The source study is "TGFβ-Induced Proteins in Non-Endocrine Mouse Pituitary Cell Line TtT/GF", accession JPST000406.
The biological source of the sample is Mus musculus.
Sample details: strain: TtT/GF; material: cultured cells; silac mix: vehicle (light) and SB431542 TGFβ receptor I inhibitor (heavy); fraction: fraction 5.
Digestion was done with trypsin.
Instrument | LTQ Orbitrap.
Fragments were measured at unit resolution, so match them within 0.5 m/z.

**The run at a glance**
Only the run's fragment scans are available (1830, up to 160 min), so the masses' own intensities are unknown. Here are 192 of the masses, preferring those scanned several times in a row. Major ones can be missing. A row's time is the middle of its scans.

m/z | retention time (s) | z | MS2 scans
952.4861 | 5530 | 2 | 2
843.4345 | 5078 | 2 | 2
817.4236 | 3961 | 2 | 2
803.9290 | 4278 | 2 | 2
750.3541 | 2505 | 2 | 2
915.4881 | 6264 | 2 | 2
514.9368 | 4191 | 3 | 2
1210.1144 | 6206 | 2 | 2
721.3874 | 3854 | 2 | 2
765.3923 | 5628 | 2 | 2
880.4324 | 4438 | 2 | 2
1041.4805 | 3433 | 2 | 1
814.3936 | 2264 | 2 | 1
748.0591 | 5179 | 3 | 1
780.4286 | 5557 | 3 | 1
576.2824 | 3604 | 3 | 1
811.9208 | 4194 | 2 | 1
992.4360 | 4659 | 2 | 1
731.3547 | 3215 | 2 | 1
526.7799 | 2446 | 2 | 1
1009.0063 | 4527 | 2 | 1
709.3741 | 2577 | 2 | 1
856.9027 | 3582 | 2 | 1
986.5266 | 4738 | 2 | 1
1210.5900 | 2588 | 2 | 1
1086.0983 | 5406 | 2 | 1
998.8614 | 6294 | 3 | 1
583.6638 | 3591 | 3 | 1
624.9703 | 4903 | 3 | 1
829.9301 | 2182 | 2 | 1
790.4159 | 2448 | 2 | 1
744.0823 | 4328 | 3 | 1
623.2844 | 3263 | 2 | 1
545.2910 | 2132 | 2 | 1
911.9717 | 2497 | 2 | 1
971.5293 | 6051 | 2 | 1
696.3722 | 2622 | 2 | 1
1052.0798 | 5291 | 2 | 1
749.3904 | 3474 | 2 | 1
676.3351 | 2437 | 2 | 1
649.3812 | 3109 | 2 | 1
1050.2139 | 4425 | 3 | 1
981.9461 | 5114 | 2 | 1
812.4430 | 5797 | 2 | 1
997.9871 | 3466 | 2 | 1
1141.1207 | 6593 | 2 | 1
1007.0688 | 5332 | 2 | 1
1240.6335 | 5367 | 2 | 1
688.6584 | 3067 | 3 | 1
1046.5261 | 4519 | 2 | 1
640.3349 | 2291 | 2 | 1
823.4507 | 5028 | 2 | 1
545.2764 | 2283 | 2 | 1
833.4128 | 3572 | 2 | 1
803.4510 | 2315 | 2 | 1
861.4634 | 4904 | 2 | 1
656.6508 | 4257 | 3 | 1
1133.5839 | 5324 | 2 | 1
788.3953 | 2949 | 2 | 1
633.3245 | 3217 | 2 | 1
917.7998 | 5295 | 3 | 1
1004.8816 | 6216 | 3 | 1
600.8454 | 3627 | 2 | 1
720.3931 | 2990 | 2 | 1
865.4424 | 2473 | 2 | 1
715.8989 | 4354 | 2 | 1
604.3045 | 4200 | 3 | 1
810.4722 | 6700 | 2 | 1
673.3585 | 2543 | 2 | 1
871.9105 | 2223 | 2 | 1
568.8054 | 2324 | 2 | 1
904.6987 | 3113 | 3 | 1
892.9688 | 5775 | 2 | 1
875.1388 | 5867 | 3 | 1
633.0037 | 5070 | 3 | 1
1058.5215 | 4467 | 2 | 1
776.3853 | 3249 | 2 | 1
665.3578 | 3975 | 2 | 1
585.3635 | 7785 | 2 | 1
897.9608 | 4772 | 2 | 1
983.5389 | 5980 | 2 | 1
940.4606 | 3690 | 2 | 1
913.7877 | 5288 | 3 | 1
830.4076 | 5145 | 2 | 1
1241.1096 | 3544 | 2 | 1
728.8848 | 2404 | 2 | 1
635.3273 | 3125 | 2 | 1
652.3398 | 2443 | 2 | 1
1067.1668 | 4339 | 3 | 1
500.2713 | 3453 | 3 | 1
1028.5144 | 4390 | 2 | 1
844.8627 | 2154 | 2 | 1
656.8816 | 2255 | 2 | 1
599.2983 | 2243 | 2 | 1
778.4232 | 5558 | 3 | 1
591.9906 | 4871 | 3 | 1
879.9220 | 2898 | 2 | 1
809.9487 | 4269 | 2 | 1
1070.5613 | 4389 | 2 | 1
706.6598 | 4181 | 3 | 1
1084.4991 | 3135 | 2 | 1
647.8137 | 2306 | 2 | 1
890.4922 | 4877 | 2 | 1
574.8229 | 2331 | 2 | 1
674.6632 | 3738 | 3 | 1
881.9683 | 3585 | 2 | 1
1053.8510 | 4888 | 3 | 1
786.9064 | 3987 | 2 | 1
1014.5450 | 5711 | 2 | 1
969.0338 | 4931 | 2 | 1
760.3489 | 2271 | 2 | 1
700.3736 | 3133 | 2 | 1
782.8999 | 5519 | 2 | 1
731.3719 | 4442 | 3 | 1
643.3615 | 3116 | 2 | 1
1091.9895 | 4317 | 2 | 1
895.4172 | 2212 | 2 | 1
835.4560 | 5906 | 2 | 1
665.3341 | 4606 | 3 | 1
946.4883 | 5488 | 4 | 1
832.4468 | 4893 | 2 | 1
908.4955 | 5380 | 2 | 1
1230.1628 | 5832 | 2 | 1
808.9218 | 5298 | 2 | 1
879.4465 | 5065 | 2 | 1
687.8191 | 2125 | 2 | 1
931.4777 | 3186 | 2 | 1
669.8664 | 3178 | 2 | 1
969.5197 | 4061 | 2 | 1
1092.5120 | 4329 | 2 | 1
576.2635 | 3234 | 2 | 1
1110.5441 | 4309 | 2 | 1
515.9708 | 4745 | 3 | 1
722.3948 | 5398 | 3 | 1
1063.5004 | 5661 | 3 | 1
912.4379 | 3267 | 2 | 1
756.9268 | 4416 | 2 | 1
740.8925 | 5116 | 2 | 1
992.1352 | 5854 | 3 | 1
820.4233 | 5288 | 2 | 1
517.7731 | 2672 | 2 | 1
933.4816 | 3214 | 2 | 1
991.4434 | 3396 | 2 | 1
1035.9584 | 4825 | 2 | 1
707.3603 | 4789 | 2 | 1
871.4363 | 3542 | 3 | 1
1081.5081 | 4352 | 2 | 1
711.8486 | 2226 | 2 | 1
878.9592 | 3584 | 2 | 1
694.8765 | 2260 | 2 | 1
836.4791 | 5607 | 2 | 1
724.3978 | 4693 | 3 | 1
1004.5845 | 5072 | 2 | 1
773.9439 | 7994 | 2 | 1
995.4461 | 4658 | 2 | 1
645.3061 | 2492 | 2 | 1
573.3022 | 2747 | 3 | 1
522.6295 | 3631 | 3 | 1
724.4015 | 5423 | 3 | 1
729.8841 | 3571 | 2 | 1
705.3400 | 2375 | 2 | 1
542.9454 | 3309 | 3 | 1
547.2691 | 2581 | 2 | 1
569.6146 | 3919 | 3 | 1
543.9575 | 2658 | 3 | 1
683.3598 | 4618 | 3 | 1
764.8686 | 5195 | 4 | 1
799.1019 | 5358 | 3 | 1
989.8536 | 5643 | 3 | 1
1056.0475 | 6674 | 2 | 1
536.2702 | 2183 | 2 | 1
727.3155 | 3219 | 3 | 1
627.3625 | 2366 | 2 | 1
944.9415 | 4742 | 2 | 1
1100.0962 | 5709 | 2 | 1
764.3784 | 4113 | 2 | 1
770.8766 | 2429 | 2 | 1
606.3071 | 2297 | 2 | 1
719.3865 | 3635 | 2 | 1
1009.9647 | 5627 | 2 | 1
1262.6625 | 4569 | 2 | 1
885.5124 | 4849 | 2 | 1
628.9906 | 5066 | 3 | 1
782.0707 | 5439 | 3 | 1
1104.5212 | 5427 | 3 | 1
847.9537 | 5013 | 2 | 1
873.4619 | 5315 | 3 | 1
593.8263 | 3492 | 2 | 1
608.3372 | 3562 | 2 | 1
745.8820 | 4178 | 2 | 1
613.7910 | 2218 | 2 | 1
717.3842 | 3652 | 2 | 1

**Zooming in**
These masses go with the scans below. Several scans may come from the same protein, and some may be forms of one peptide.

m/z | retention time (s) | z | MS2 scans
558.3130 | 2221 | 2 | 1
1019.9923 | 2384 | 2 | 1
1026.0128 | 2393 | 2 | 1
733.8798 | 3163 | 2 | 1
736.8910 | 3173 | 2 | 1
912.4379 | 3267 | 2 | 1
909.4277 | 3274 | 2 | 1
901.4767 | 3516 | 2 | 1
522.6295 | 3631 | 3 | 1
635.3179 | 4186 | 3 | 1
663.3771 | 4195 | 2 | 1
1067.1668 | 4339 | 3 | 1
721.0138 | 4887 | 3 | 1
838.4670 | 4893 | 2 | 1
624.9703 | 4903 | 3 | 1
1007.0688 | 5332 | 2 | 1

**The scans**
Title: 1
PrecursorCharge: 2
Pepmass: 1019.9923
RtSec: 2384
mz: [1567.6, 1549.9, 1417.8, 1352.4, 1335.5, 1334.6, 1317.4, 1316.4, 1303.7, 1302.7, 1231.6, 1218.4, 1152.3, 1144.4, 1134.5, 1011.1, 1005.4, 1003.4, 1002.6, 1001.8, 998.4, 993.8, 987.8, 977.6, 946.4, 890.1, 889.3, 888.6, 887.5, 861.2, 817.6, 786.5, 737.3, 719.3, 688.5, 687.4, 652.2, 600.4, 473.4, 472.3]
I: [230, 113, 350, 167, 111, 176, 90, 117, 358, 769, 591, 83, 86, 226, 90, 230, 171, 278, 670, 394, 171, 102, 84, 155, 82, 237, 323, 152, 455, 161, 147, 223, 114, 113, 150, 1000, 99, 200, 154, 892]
Leading candidate: FNGSSEDASQETVSKPSLR
Posterior probability: 0.99
Competing matches: -
Source protein: DNA replication licensing factor MCM6 (Mcm6, P97311)
Peak labels:
y4	472.3
y5	600.4
y6	687.4
y7	786.5
y8	887.5
y10	1144.4
y11	1231.6
y12	1302.7
y12²⁺	652.2
y13	1417.8
y15²⁺	817.6
y16²⁺	861.2
y17²⁺	889.3
y18²⁺	946.4
b7	737.3
b11	1152.3
b13	1352.4
b15	1567.6
b7-H2O	719.3
b10-H2O	1005.4
b11-H2O	1134.5
b13-H2O	1334.6
precursor-H2O²⁺	1011.1
y4 isotope	473.4
y6 isotope	688.5
y8 isotope	888.6
y12 isotope	1303.7

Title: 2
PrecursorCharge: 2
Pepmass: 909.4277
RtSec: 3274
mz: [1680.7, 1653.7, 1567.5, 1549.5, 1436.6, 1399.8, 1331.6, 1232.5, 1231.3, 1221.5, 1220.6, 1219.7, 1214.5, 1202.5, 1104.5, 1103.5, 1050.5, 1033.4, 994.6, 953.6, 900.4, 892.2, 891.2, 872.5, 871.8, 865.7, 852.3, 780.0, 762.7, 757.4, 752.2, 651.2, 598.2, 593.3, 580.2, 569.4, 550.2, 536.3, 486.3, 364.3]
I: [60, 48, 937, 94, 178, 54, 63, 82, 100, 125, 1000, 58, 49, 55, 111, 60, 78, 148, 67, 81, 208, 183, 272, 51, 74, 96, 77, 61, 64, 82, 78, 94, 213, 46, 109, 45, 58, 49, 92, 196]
Leading candidate: HIMSEPEEITTMSGQK
Posterior probability: 0.99
Competing matches: -
Source protein: Cleavage and polyadenylation specificity factor subunit 3 (Cpsf3, Q9QXK7)
Peak labels:
y5	550.2
y6	651.2
y7	752.2
y8	865.7
y9	994.6
y11	1220.6
y13	1436.6
y14	1567.5
y15	1680.7
b5	598.2
b8	953.6
b12	1399.8
y11-H2O	1202.5
y12-H2O	1331.6
b3-H2O	364.3
b5-H2O	580.2
b15-H2O	1653.7
precursor-H2O²⁺	900.4
y11 isotope	1221.5

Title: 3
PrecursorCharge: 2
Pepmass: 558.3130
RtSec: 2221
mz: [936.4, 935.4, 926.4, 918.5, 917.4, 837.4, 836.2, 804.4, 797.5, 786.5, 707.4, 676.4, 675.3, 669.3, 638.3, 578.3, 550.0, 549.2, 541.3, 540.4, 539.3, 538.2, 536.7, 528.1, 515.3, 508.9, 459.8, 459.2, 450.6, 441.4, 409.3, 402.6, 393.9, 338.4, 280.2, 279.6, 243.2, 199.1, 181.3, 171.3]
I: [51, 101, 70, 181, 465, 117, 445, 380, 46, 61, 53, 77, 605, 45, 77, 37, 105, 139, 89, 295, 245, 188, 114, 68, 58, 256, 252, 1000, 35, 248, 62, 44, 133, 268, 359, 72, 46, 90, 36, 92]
Leading candidate: VVLEHEEVR[Label:13C(6)]
Posterior probability: 0.99
Competing matches: -
Source protein: Coatomer subunit gamma-1 (Copg1, Q9QZE5)
Peak labels:
y2	280.2
y3	409.3
y4	538.2
y5	675.3
y5²⁺	338.4
y6	804.4
y6²⁺	402.6
y7	917.4
y7²⁺	459.2
y8²⁺	508.9
b2	199.1
b4	441.4
b5	578.3
b6	707.4
b7	836.2
b8	935.4
precursor-H2O²⁺	549.2
y5 isotope	676.4
b7 isotope	837.4
y7 isotope	918.5
b8 isotope	936.4

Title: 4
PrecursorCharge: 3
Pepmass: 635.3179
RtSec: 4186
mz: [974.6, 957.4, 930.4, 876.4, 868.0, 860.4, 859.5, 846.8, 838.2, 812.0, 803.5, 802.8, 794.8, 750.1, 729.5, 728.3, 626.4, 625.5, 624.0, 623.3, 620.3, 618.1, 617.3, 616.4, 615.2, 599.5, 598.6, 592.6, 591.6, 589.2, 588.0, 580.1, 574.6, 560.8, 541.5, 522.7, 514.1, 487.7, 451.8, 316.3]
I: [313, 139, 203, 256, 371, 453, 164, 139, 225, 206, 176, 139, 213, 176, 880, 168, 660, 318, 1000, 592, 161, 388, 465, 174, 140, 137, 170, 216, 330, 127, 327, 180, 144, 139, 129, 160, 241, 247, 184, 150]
Leading candidate: FK[Label:13C(6)]LEENYNMNDALYK[Label:13C(6)]
Posterior probability: 0.99
Competing matches: -
Source protein: Serpin B6 (Serpinb6, Q60854)
Peak labels:
y2	316.3
y5	615.2
y6	729.5
y7	860.4
y8	974.6
y8²⁺	487.7
y10²⁺	626.4
y13²⁺	812.0
b7	930.4
b8²⁺	522.7
b13²⁺	794.8
b14²⁺	876.4

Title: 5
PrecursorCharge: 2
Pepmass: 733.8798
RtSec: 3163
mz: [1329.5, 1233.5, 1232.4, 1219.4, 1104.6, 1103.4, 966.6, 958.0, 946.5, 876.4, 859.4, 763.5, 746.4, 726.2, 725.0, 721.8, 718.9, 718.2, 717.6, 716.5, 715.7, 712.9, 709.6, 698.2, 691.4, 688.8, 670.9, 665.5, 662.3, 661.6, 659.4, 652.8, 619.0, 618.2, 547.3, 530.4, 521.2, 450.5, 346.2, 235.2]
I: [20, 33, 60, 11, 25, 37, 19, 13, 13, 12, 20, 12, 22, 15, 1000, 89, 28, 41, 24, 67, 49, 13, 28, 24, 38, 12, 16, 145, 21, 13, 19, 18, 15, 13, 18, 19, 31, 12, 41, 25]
Leading candidate: HPELNISEEGITK
Posterior probability: 0.99
Competing matches: -
Source protein: Nucleolar transcription factor 1 (Ubtf, P25976)
Peak labels:
y10	1103.4
y11	1232.4
y12²⁺	665.5
b2	235.2
b11	1219.4
y7-NH3	746.4
y8-NH3	859.4
b3-H2O	346.2
precursor-H2O²⁺	725.0
y10 isotope	1104.6
y11 isotope	1233.5

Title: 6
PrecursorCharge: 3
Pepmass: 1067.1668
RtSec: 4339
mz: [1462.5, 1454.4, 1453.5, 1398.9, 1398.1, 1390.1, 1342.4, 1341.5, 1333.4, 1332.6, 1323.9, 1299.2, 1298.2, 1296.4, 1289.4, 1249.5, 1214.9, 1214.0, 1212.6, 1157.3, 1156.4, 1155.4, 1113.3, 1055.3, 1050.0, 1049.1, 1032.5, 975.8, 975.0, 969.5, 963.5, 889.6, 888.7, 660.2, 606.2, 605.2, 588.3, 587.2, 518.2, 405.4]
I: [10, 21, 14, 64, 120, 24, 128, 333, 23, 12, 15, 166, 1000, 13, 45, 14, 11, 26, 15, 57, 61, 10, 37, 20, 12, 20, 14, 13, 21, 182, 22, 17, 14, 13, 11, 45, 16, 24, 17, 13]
Leading candidate: LYQLSPADSGEYVC[Carbamidomethyl]QVAGSSHPEHEASFK[Label:13C(6)]
Posterior probability: 0.90
Competing matches: -
Source protein: Basement membrane-specific heparan sulfate proteoglycan core protein (Hspg2, E9PZ16)
Peak labels:
y20²⁺	1113.3
y22²⁺	1214.0
y24²⁺	1298.2
y25²⁺	1341.5
y27³⁺	975.0
b4	518.2
b5	605.2
y26²⁺ or b26-H2O²⁺	1398.1
b5 isotope	606.2

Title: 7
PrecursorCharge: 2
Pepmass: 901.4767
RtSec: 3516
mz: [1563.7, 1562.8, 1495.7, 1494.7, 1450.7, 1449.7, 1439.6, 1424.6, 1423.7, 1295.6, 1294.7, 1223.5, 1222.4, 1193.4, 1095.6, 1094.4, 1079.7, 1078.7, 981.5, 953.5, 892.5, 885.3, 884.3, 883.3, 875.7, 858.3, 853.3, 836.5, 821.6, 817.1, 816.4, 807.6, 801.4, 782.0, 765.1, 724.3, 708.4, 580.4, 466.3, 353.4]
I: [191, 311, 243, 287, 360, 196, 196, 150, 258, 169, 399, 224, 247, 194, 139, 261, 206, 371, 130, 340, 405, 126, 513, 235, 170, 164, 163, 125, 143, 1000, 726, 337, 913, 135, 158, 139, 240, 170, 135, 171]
Leading candidate: LGHAETDEQLQNIISK[Label:13C(6)]
Posterior probability: 0.99
Competing matches: -
Source protein: Proteasome adapter and scaffold protein ECM29 (Ecpas, Q6PDI5)
Peak labels:
y3	353.4
y4	466.3
y5	580.4
y6	708.4
y7	821.6
y9	1078.7
y10	1193.4
y11	1294.7
y12	1423.7
y13	1494.7
y14²⁺	816.4
b7	724.3
b8	853.3
b9	981.5
b10	1094.4
b11	1222.4
b13	1449.7
b14	1562.8
b14²⁺	782.0
y14-H2O²⁺	807.6
precursor-H2O²⁺	892.5
y9 isotope	1079.7
b10 isotope	1095.6
b11 isotope	1223.5
y11 isotope	1295.6
y12 isotope	1424.6
y13 isotope	1495.7
b14 isotope	1563.7

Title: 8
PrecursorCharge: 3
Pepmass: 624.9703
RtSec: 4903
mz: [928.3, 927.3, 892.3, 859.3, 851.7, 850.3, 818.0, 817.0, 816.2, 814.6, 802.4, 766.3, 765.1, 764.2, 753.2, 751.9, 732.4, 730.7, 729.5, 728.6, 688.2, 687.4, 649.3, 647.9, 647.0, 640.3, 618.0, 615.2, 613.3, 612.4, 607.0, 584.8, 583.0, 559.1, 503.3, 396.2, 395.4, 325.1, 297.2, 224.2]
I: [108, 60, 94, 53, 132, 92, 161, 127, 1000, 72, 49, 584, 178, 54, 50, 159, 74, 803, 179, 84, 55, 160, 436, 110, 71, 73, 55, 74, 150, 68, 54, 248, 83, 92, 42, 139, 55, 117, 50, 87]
Leading candidate: QNVAYEYLC[Carbamidomethyl]HLEEAK[Label:13C(6)]
Posterior probability: 0.99
Competing matches: -
Source protein: Ras GTPase-activating-like protein IQGAP1 (Iqgap1, Q9JKF1)
Peak labels:
y2	224.2
y6	732.4
y7	892.3
y8²⁺	503.3
y9²⁺	584.8
y10²⁺	649.3
y11²⁺	730.7
y12²⁺	766.3
y13²⁺	816.2
b3-NH3	325.1
b4-NH3	396.2
b5-NH3	559.1
b7-H2O	850.3
b12-H2O²⁺	751.9
b6-H2O or b11-H2O²⁺	687.4

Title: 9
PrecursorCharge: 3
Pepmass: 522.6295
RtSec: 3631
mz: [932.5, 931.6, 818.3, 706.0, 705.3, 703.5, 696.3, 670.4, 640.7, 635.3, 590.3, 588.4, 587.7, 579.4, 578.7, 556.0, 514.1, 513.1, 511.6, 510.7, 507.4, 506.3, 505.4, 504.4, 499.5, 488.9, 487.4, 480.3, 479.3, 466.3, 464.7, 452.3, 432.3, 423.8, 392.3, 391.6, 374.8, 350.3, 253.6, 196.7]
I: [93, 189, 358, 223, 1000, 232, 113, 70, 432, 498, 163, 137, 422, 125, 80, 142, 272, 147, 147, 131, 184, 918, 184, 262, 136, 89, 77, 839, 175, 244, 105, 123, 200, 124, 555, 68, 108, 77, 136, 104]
Leading candidate: K[Label:13C(6)]GVEGLIDIENPNR[Label:13C(6)]
Posterior probability: 0.90
Competing matches: -
Source protein: 28 kDa heat- and acid-stable phosphoprotein (Pdap1, Q3UHX2)
Peak labels:
y3	392.3
y3²⁺	196.7
y4	506.3
y5	635.3
y6²⁺	374.8
y7²⁺	432.3
y8²⁺	488.9
b6	590.3
b7	703.5
b9	931.6
b9²⁺	466.3
b11²⁺	587.7
b11-H2O²⁺	578.7
y4 isotope	507.4
b9 isotope	932.5

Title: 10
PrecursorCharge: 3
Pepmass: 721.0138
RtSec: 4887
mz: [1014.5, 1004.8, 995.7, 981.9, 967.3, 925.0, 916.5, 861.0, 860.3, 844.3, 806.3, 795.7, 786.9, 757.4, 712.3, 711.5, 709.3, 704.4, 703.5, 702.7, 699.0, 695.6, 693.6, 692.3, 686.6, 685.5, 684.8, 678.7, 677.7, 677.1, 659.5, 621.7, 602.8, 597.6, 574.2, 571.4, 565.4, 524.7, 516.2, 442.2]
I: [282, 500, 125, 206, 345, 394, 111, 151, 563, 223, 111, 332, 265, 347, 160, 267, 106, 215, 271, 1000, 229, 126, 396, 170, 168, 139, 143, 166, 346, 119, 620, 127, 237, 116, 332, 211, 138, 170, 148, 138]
Leading candidate: DAHLPPGSMAAVGLSWEEC[Carbamidomethyl]K[Label:13C(6)]
Posterior probability: 0.99
Competing matches: -
Source protein: Fatty acid synthase (Fasn, P19096)
Peak labels:
y3	442.2
y4	571.4
y5	757.4
y6	844.3
y8	1014.5
b11²⁺	524.7
b12²⁺	574.2
b13²⁺	602.8
b14²⁺	659.5
b15²⁺	702.7
b16²⁺	795.7
b17²⁺	860.3
b18²⁺	925.0
b19²⁺	1004.8
b12-H2O²⁺	565.4

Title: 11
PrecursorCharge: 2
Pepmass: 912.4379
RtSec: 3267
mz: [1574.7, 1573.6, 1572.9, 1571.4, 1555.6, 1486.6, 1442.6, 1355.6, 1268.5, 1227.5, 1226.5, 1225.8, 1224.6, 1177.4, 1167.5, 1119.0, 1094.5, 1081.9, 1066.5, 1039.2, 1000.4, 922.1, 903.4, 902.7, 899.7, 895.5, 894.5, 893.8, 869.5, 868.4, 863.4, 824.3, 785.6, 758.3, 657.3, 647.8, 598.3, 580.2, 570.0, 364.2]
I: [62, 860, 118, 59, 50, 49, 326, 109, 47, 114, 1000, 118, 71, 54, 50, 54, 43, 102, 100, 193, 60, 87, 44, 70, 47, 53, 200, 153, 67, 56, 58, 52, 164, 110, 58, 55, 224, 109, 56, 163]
Relative to scan 2, the neutral mass is about 6.02 Da heavier. Shared peaks include that scan's b5. Moved by the same mass: that scan's y6 to 657.3, y7 to 758.3, y9 to 1000.4, y11 to 1226.5, y13 to 1442.6.
Leading candidate: HIMSEPEEITTMSGQK[Label:13C(6)]
Posterior probability: 0.99
Competing matches: -
Source protein: Cleavage and polyadenylation specificity factor subunit 3 (Cpsf3, Q9QXK7)
Peak labels:
y6	657.3
y7	758.3
y9	1000.4
y11	1226.5
y12	1355.6
y13	1442.6
y14	1573.6
b5	598.3
b7	824.3
b9	1066.5
b10	1167.5
b11	1268.5
b13	1486.6
y14-H2O	1555.6
b3-H2O	364.2
b5-H2O	580.2
y11 isotope	1227.5
y14 isotope	1574.7

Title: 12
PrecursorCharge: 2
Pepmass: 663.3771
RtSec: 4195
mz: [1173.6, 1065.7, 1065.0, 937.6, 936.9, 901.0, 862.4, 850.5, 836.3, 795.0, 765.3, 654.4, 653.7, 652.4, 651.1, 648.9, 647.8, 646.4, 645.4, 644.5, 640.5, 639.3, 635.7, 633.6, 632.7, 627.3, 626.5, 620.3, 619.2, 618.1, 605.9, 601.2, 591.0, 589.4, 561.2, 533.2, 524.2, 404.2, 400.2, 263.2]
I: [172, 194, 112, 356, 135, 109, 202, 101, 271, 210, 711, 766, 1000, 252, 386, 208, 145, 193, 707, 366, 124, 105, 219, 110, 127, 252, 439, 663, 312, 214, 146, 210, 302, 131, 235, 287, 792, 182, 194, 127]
Leading candidate: LFQTALQEEIK[Label:13C(6)]
Posterior probability: 0.99
Competing matches: -
Source protein: Ras GTPase-activating-like protein IQGAP1 (Iqgap1, Q9JKF1)
Peak labels:
y4	524.2
y5	652.4
y6	765.3
y7	836.3
y8	937.6
y9	1065.7
b5	561.2
b10	1173.6
y9²⁺ or a5	533.2
precursor-H2O²⁺	654.4

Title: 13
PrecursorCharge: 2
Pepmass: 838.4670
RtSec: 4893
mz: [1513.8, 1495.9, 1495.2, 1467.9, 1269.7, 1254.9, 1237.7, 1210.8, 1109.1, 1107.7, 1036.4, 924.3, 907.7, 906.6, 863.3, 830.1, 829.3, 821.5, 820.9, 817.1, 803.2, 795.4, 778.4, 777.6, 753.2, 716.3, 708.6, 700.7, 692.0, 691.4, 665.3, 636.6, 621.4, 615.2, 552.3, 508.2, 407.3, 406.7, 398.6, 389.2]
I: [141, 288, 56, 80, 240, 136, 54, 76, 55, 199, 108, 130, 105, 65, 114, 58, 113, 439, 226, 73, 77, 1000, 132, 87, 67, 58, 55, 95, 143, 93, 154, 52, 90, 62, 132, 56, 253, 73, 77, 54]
Leading candidate: YLQFAEELIR[Label:13C(6)]PER[Label:13C(6)]
Posterior probability: 0.99
Competing matches: -
Source protein: DNA replication licensing factor MCM6 (Mcm6, P97311)
Peak labels:
y3	407.3
y6	795.4
y6²⁺	398.6
y7	924.3
y10²⁺	636.6
y11²⁺	700.7
b4	552.3
b9	1107.7
b10	1269.7
b12	1495.9
y5-NH3	665.3
y6-H2O	777.6
y6-NH3	778.4
y7-H2O	906.6
y11-H2O²⁺	691.4
b7-H2O	863.3
precursor-H2O²⁺	829.3

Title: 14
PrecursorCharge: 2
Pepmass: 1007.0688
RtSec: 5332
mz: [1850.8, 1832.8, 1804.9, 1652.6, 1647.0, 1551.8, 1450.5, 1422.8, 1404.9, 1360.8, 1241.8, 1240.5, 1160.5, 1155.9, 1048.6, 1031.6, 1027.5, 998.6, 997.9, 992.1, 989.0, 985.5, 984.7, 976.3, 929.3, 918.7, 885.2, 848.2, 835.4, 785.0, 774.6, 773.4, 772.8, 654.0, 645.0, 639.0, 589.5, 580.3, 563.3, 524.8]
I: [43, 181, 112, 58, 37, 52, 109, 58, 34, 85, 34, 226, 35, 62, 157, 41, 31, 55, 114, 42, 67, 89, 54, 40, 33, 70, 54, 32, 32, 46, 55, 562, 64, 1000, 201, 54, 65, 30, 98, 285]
Leading candidate: MLVTFDEELR[Label:13C(6)]PLPVSVR[Label:13C(6)]
Posterior probability: 0.99
Competing matches: -
Source protein: 26S proteasome non-ATPase regulatory subunit 2 (Psmd2, Q8VDM4)
Peak labels:
y5	563.3
y7	773.4
y9	1048.6
y9²⁺	524.8
y10²⁺	589.5
y11²⁺	654.0
y13²⁺	785.0
y14²⁺	835.4
y15²⁺	885.2
b10	1240.5
b12	1450.5
b16	1832.8
y9-NH3	1031.6
y10-NH3	1160.5
y10-H2O²⁺	580.3
y11-H2O²⁺	645.0
y13-NH3	1551.8
a16	1804.9
precursor-H2O²⁺	997.9
y7 isotope	774.6

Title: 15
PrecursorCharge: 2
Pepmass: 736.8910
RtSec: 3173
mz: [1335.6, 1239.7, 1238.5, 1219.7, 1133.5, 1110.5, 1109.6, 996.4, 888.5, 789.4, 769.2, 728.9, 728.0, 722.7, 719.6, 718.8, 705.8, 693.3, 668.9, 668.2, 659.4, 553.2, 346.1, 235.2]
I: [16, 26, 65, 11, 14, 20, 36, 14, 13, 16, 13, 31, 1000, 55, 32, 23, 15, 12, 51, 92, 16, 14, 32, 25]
Compared with scan 5, this peptide measures about 6.02 Da heavier. Shared peaks include scan 5's b2. Moved by the same mass, divided by the ion's charge: scan 5's y10 to 1109.6, y11 to 1238.5, y12²⁺ to 668.2.
Leading candidate: HPELNISEEGITK[Label:13C(6)]
Posterior probability: 0.99
Competing matches: -
Source protein: Nucleolar transcription factor 1 (Ubtf, P25976)
Peak labels:
y5	553.2
y10	1109.6
y11	1238.5
y12²⁺	668.2
b2	235.2
b3-H2O	346.1
precursor-H2O²⁺	728.0
y10 isotope	1110.5
y11 isotope	1239.7

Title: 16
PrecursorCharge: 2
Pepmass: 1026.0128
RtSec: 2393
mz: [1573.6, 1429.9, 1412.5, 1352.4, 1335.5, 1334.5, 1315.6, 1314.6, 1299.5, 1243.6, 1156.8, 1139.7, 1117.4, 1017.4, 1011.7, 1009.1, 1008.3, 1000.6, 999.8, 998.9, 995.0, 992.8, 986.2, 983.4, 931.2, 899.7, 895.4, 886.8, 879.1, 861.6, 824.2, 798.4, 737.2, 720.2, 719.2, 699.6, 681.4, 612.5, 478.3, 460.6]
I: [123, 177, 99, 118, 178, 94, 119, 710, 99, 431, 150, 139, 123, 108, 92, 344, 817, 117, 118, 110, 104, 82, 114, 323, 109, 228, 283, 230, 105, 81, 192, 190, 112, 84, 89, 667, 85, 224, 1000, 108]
Against scan 1, this peptide measures about 12.04 Da heavier. The peaks in common include scan 1's b7 and b13. Shifted by that mass: that scan's y5 to 612.5, y6 to 699.6, y7 to 798.4, y8 to 899.7, y10 to 1156.8.
Leading candidate: FNGSSEDASQETVSK[Label:13C(6)]PSLR[Label:13C(6)]
Posterior probability: 0.99
Competing matches: -
Source protein: DNA replication licensing factor MCM6 (Mcm6, P97311)
Peak labels:
y4	478.3
y5	612.5
y6	699.6
y7	798.4
y8	899.7
y10	1156.8
y11	1243.6
y12	1314.6
y13	1429.9
b7	737.2
b9	895.4
b13	1352.4
b15	1573.6
y6-H2O	681.4
y9-NH3	1011.7
y10-NH3	1139.7
b7-H2O	719.2
b13-H2O	1334.5
b13-NH3	1335.5
y12 isotope	1315.6

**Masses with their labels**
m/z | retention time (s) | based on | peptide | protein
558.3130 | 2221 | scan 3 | VVLEHEEVR[Label:13C(6)] | Copg1
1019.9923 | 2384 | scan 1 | FNGSSEDASQETVSKPSLR | Mcm6
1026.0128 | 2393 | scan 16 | FNGSSEDASQETVSK[Label:13C(6)]PSLR[Label:13C(6)] | Mcm6
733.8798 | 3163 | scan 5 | HPELNISEEGITK | Ubtf
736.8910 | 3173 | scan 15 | HPELNISEEGITK[Label:13C(6)] | Ubtf
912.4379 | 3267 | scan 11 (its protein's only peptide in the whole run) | HIMSEPEEITTMSGQK[Label:13C(6)] | Cpsf3 (rests on one peptide)
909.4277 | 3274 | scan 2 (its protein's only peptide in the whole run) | HIMSEPEEITTMSGQK | Cpsf3 (rests on one peptide)
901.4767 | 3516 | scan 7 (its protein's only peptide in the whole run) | LGHAETDEQLQNIISK[Label:13C(6)] | Ecpas (rests on one peptide)
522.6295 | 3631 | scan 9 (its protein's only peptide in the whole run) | K[Label:13C(6)]GVEGLIDIENPNR[Label:13C(6)] | Pdap1 (rests on one peptide)
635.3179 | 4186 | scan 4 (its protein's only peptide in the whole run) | FK[Label:13C(6)]LEENYNMNDALYK[Label:13C(6)] | Serpinb6 (rests on one peptide)
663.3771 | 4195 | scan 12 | LFQTALQEEIK[Label:13C(6)] | Iqgap1
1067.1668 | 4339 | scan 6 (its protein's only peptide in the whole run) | LYQLSPADSGEYVC[Carbamidomethyl]QVAGSSHPEHEASFK[Label:13C(6)] | Hspg2 (rests on one peptide)
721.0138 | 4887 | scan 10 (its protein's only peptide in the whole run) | DAHLPPGSMAAVGLSWEEC[Carbamidomethyl]K[Label:13C(6)] | Fasn (rests on one peptide)
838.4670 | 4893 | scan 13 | YLQFAEELIR[Label:13C(6)]PER[Label:13C(6)] | Mcm6
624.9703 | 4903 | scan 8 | QNVAYEYLC[Carbamidomethyl]HLEEAK[Label:13C(6)] | Iqgap1
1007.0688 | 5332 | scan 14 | MLVTFDEELR[Label:13C(6)]PLPVSVR[Label:13C(6)] | Psmd2

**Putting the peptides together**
- Scans 1, 13 and 16: 2 peptides of DNA replication licensing factor MCM6 (Mcm6, P97311). These scans cover residues 46-58 and 696-714 of its 821 residues.
- Scans 8 and 12: 2 peptides of Ras GTPase-activating-like protein IQGAP1 (Iqgap1, Q9JKF1). These scans cover residues 37-51 and 1025-1035 of its 1657 residues.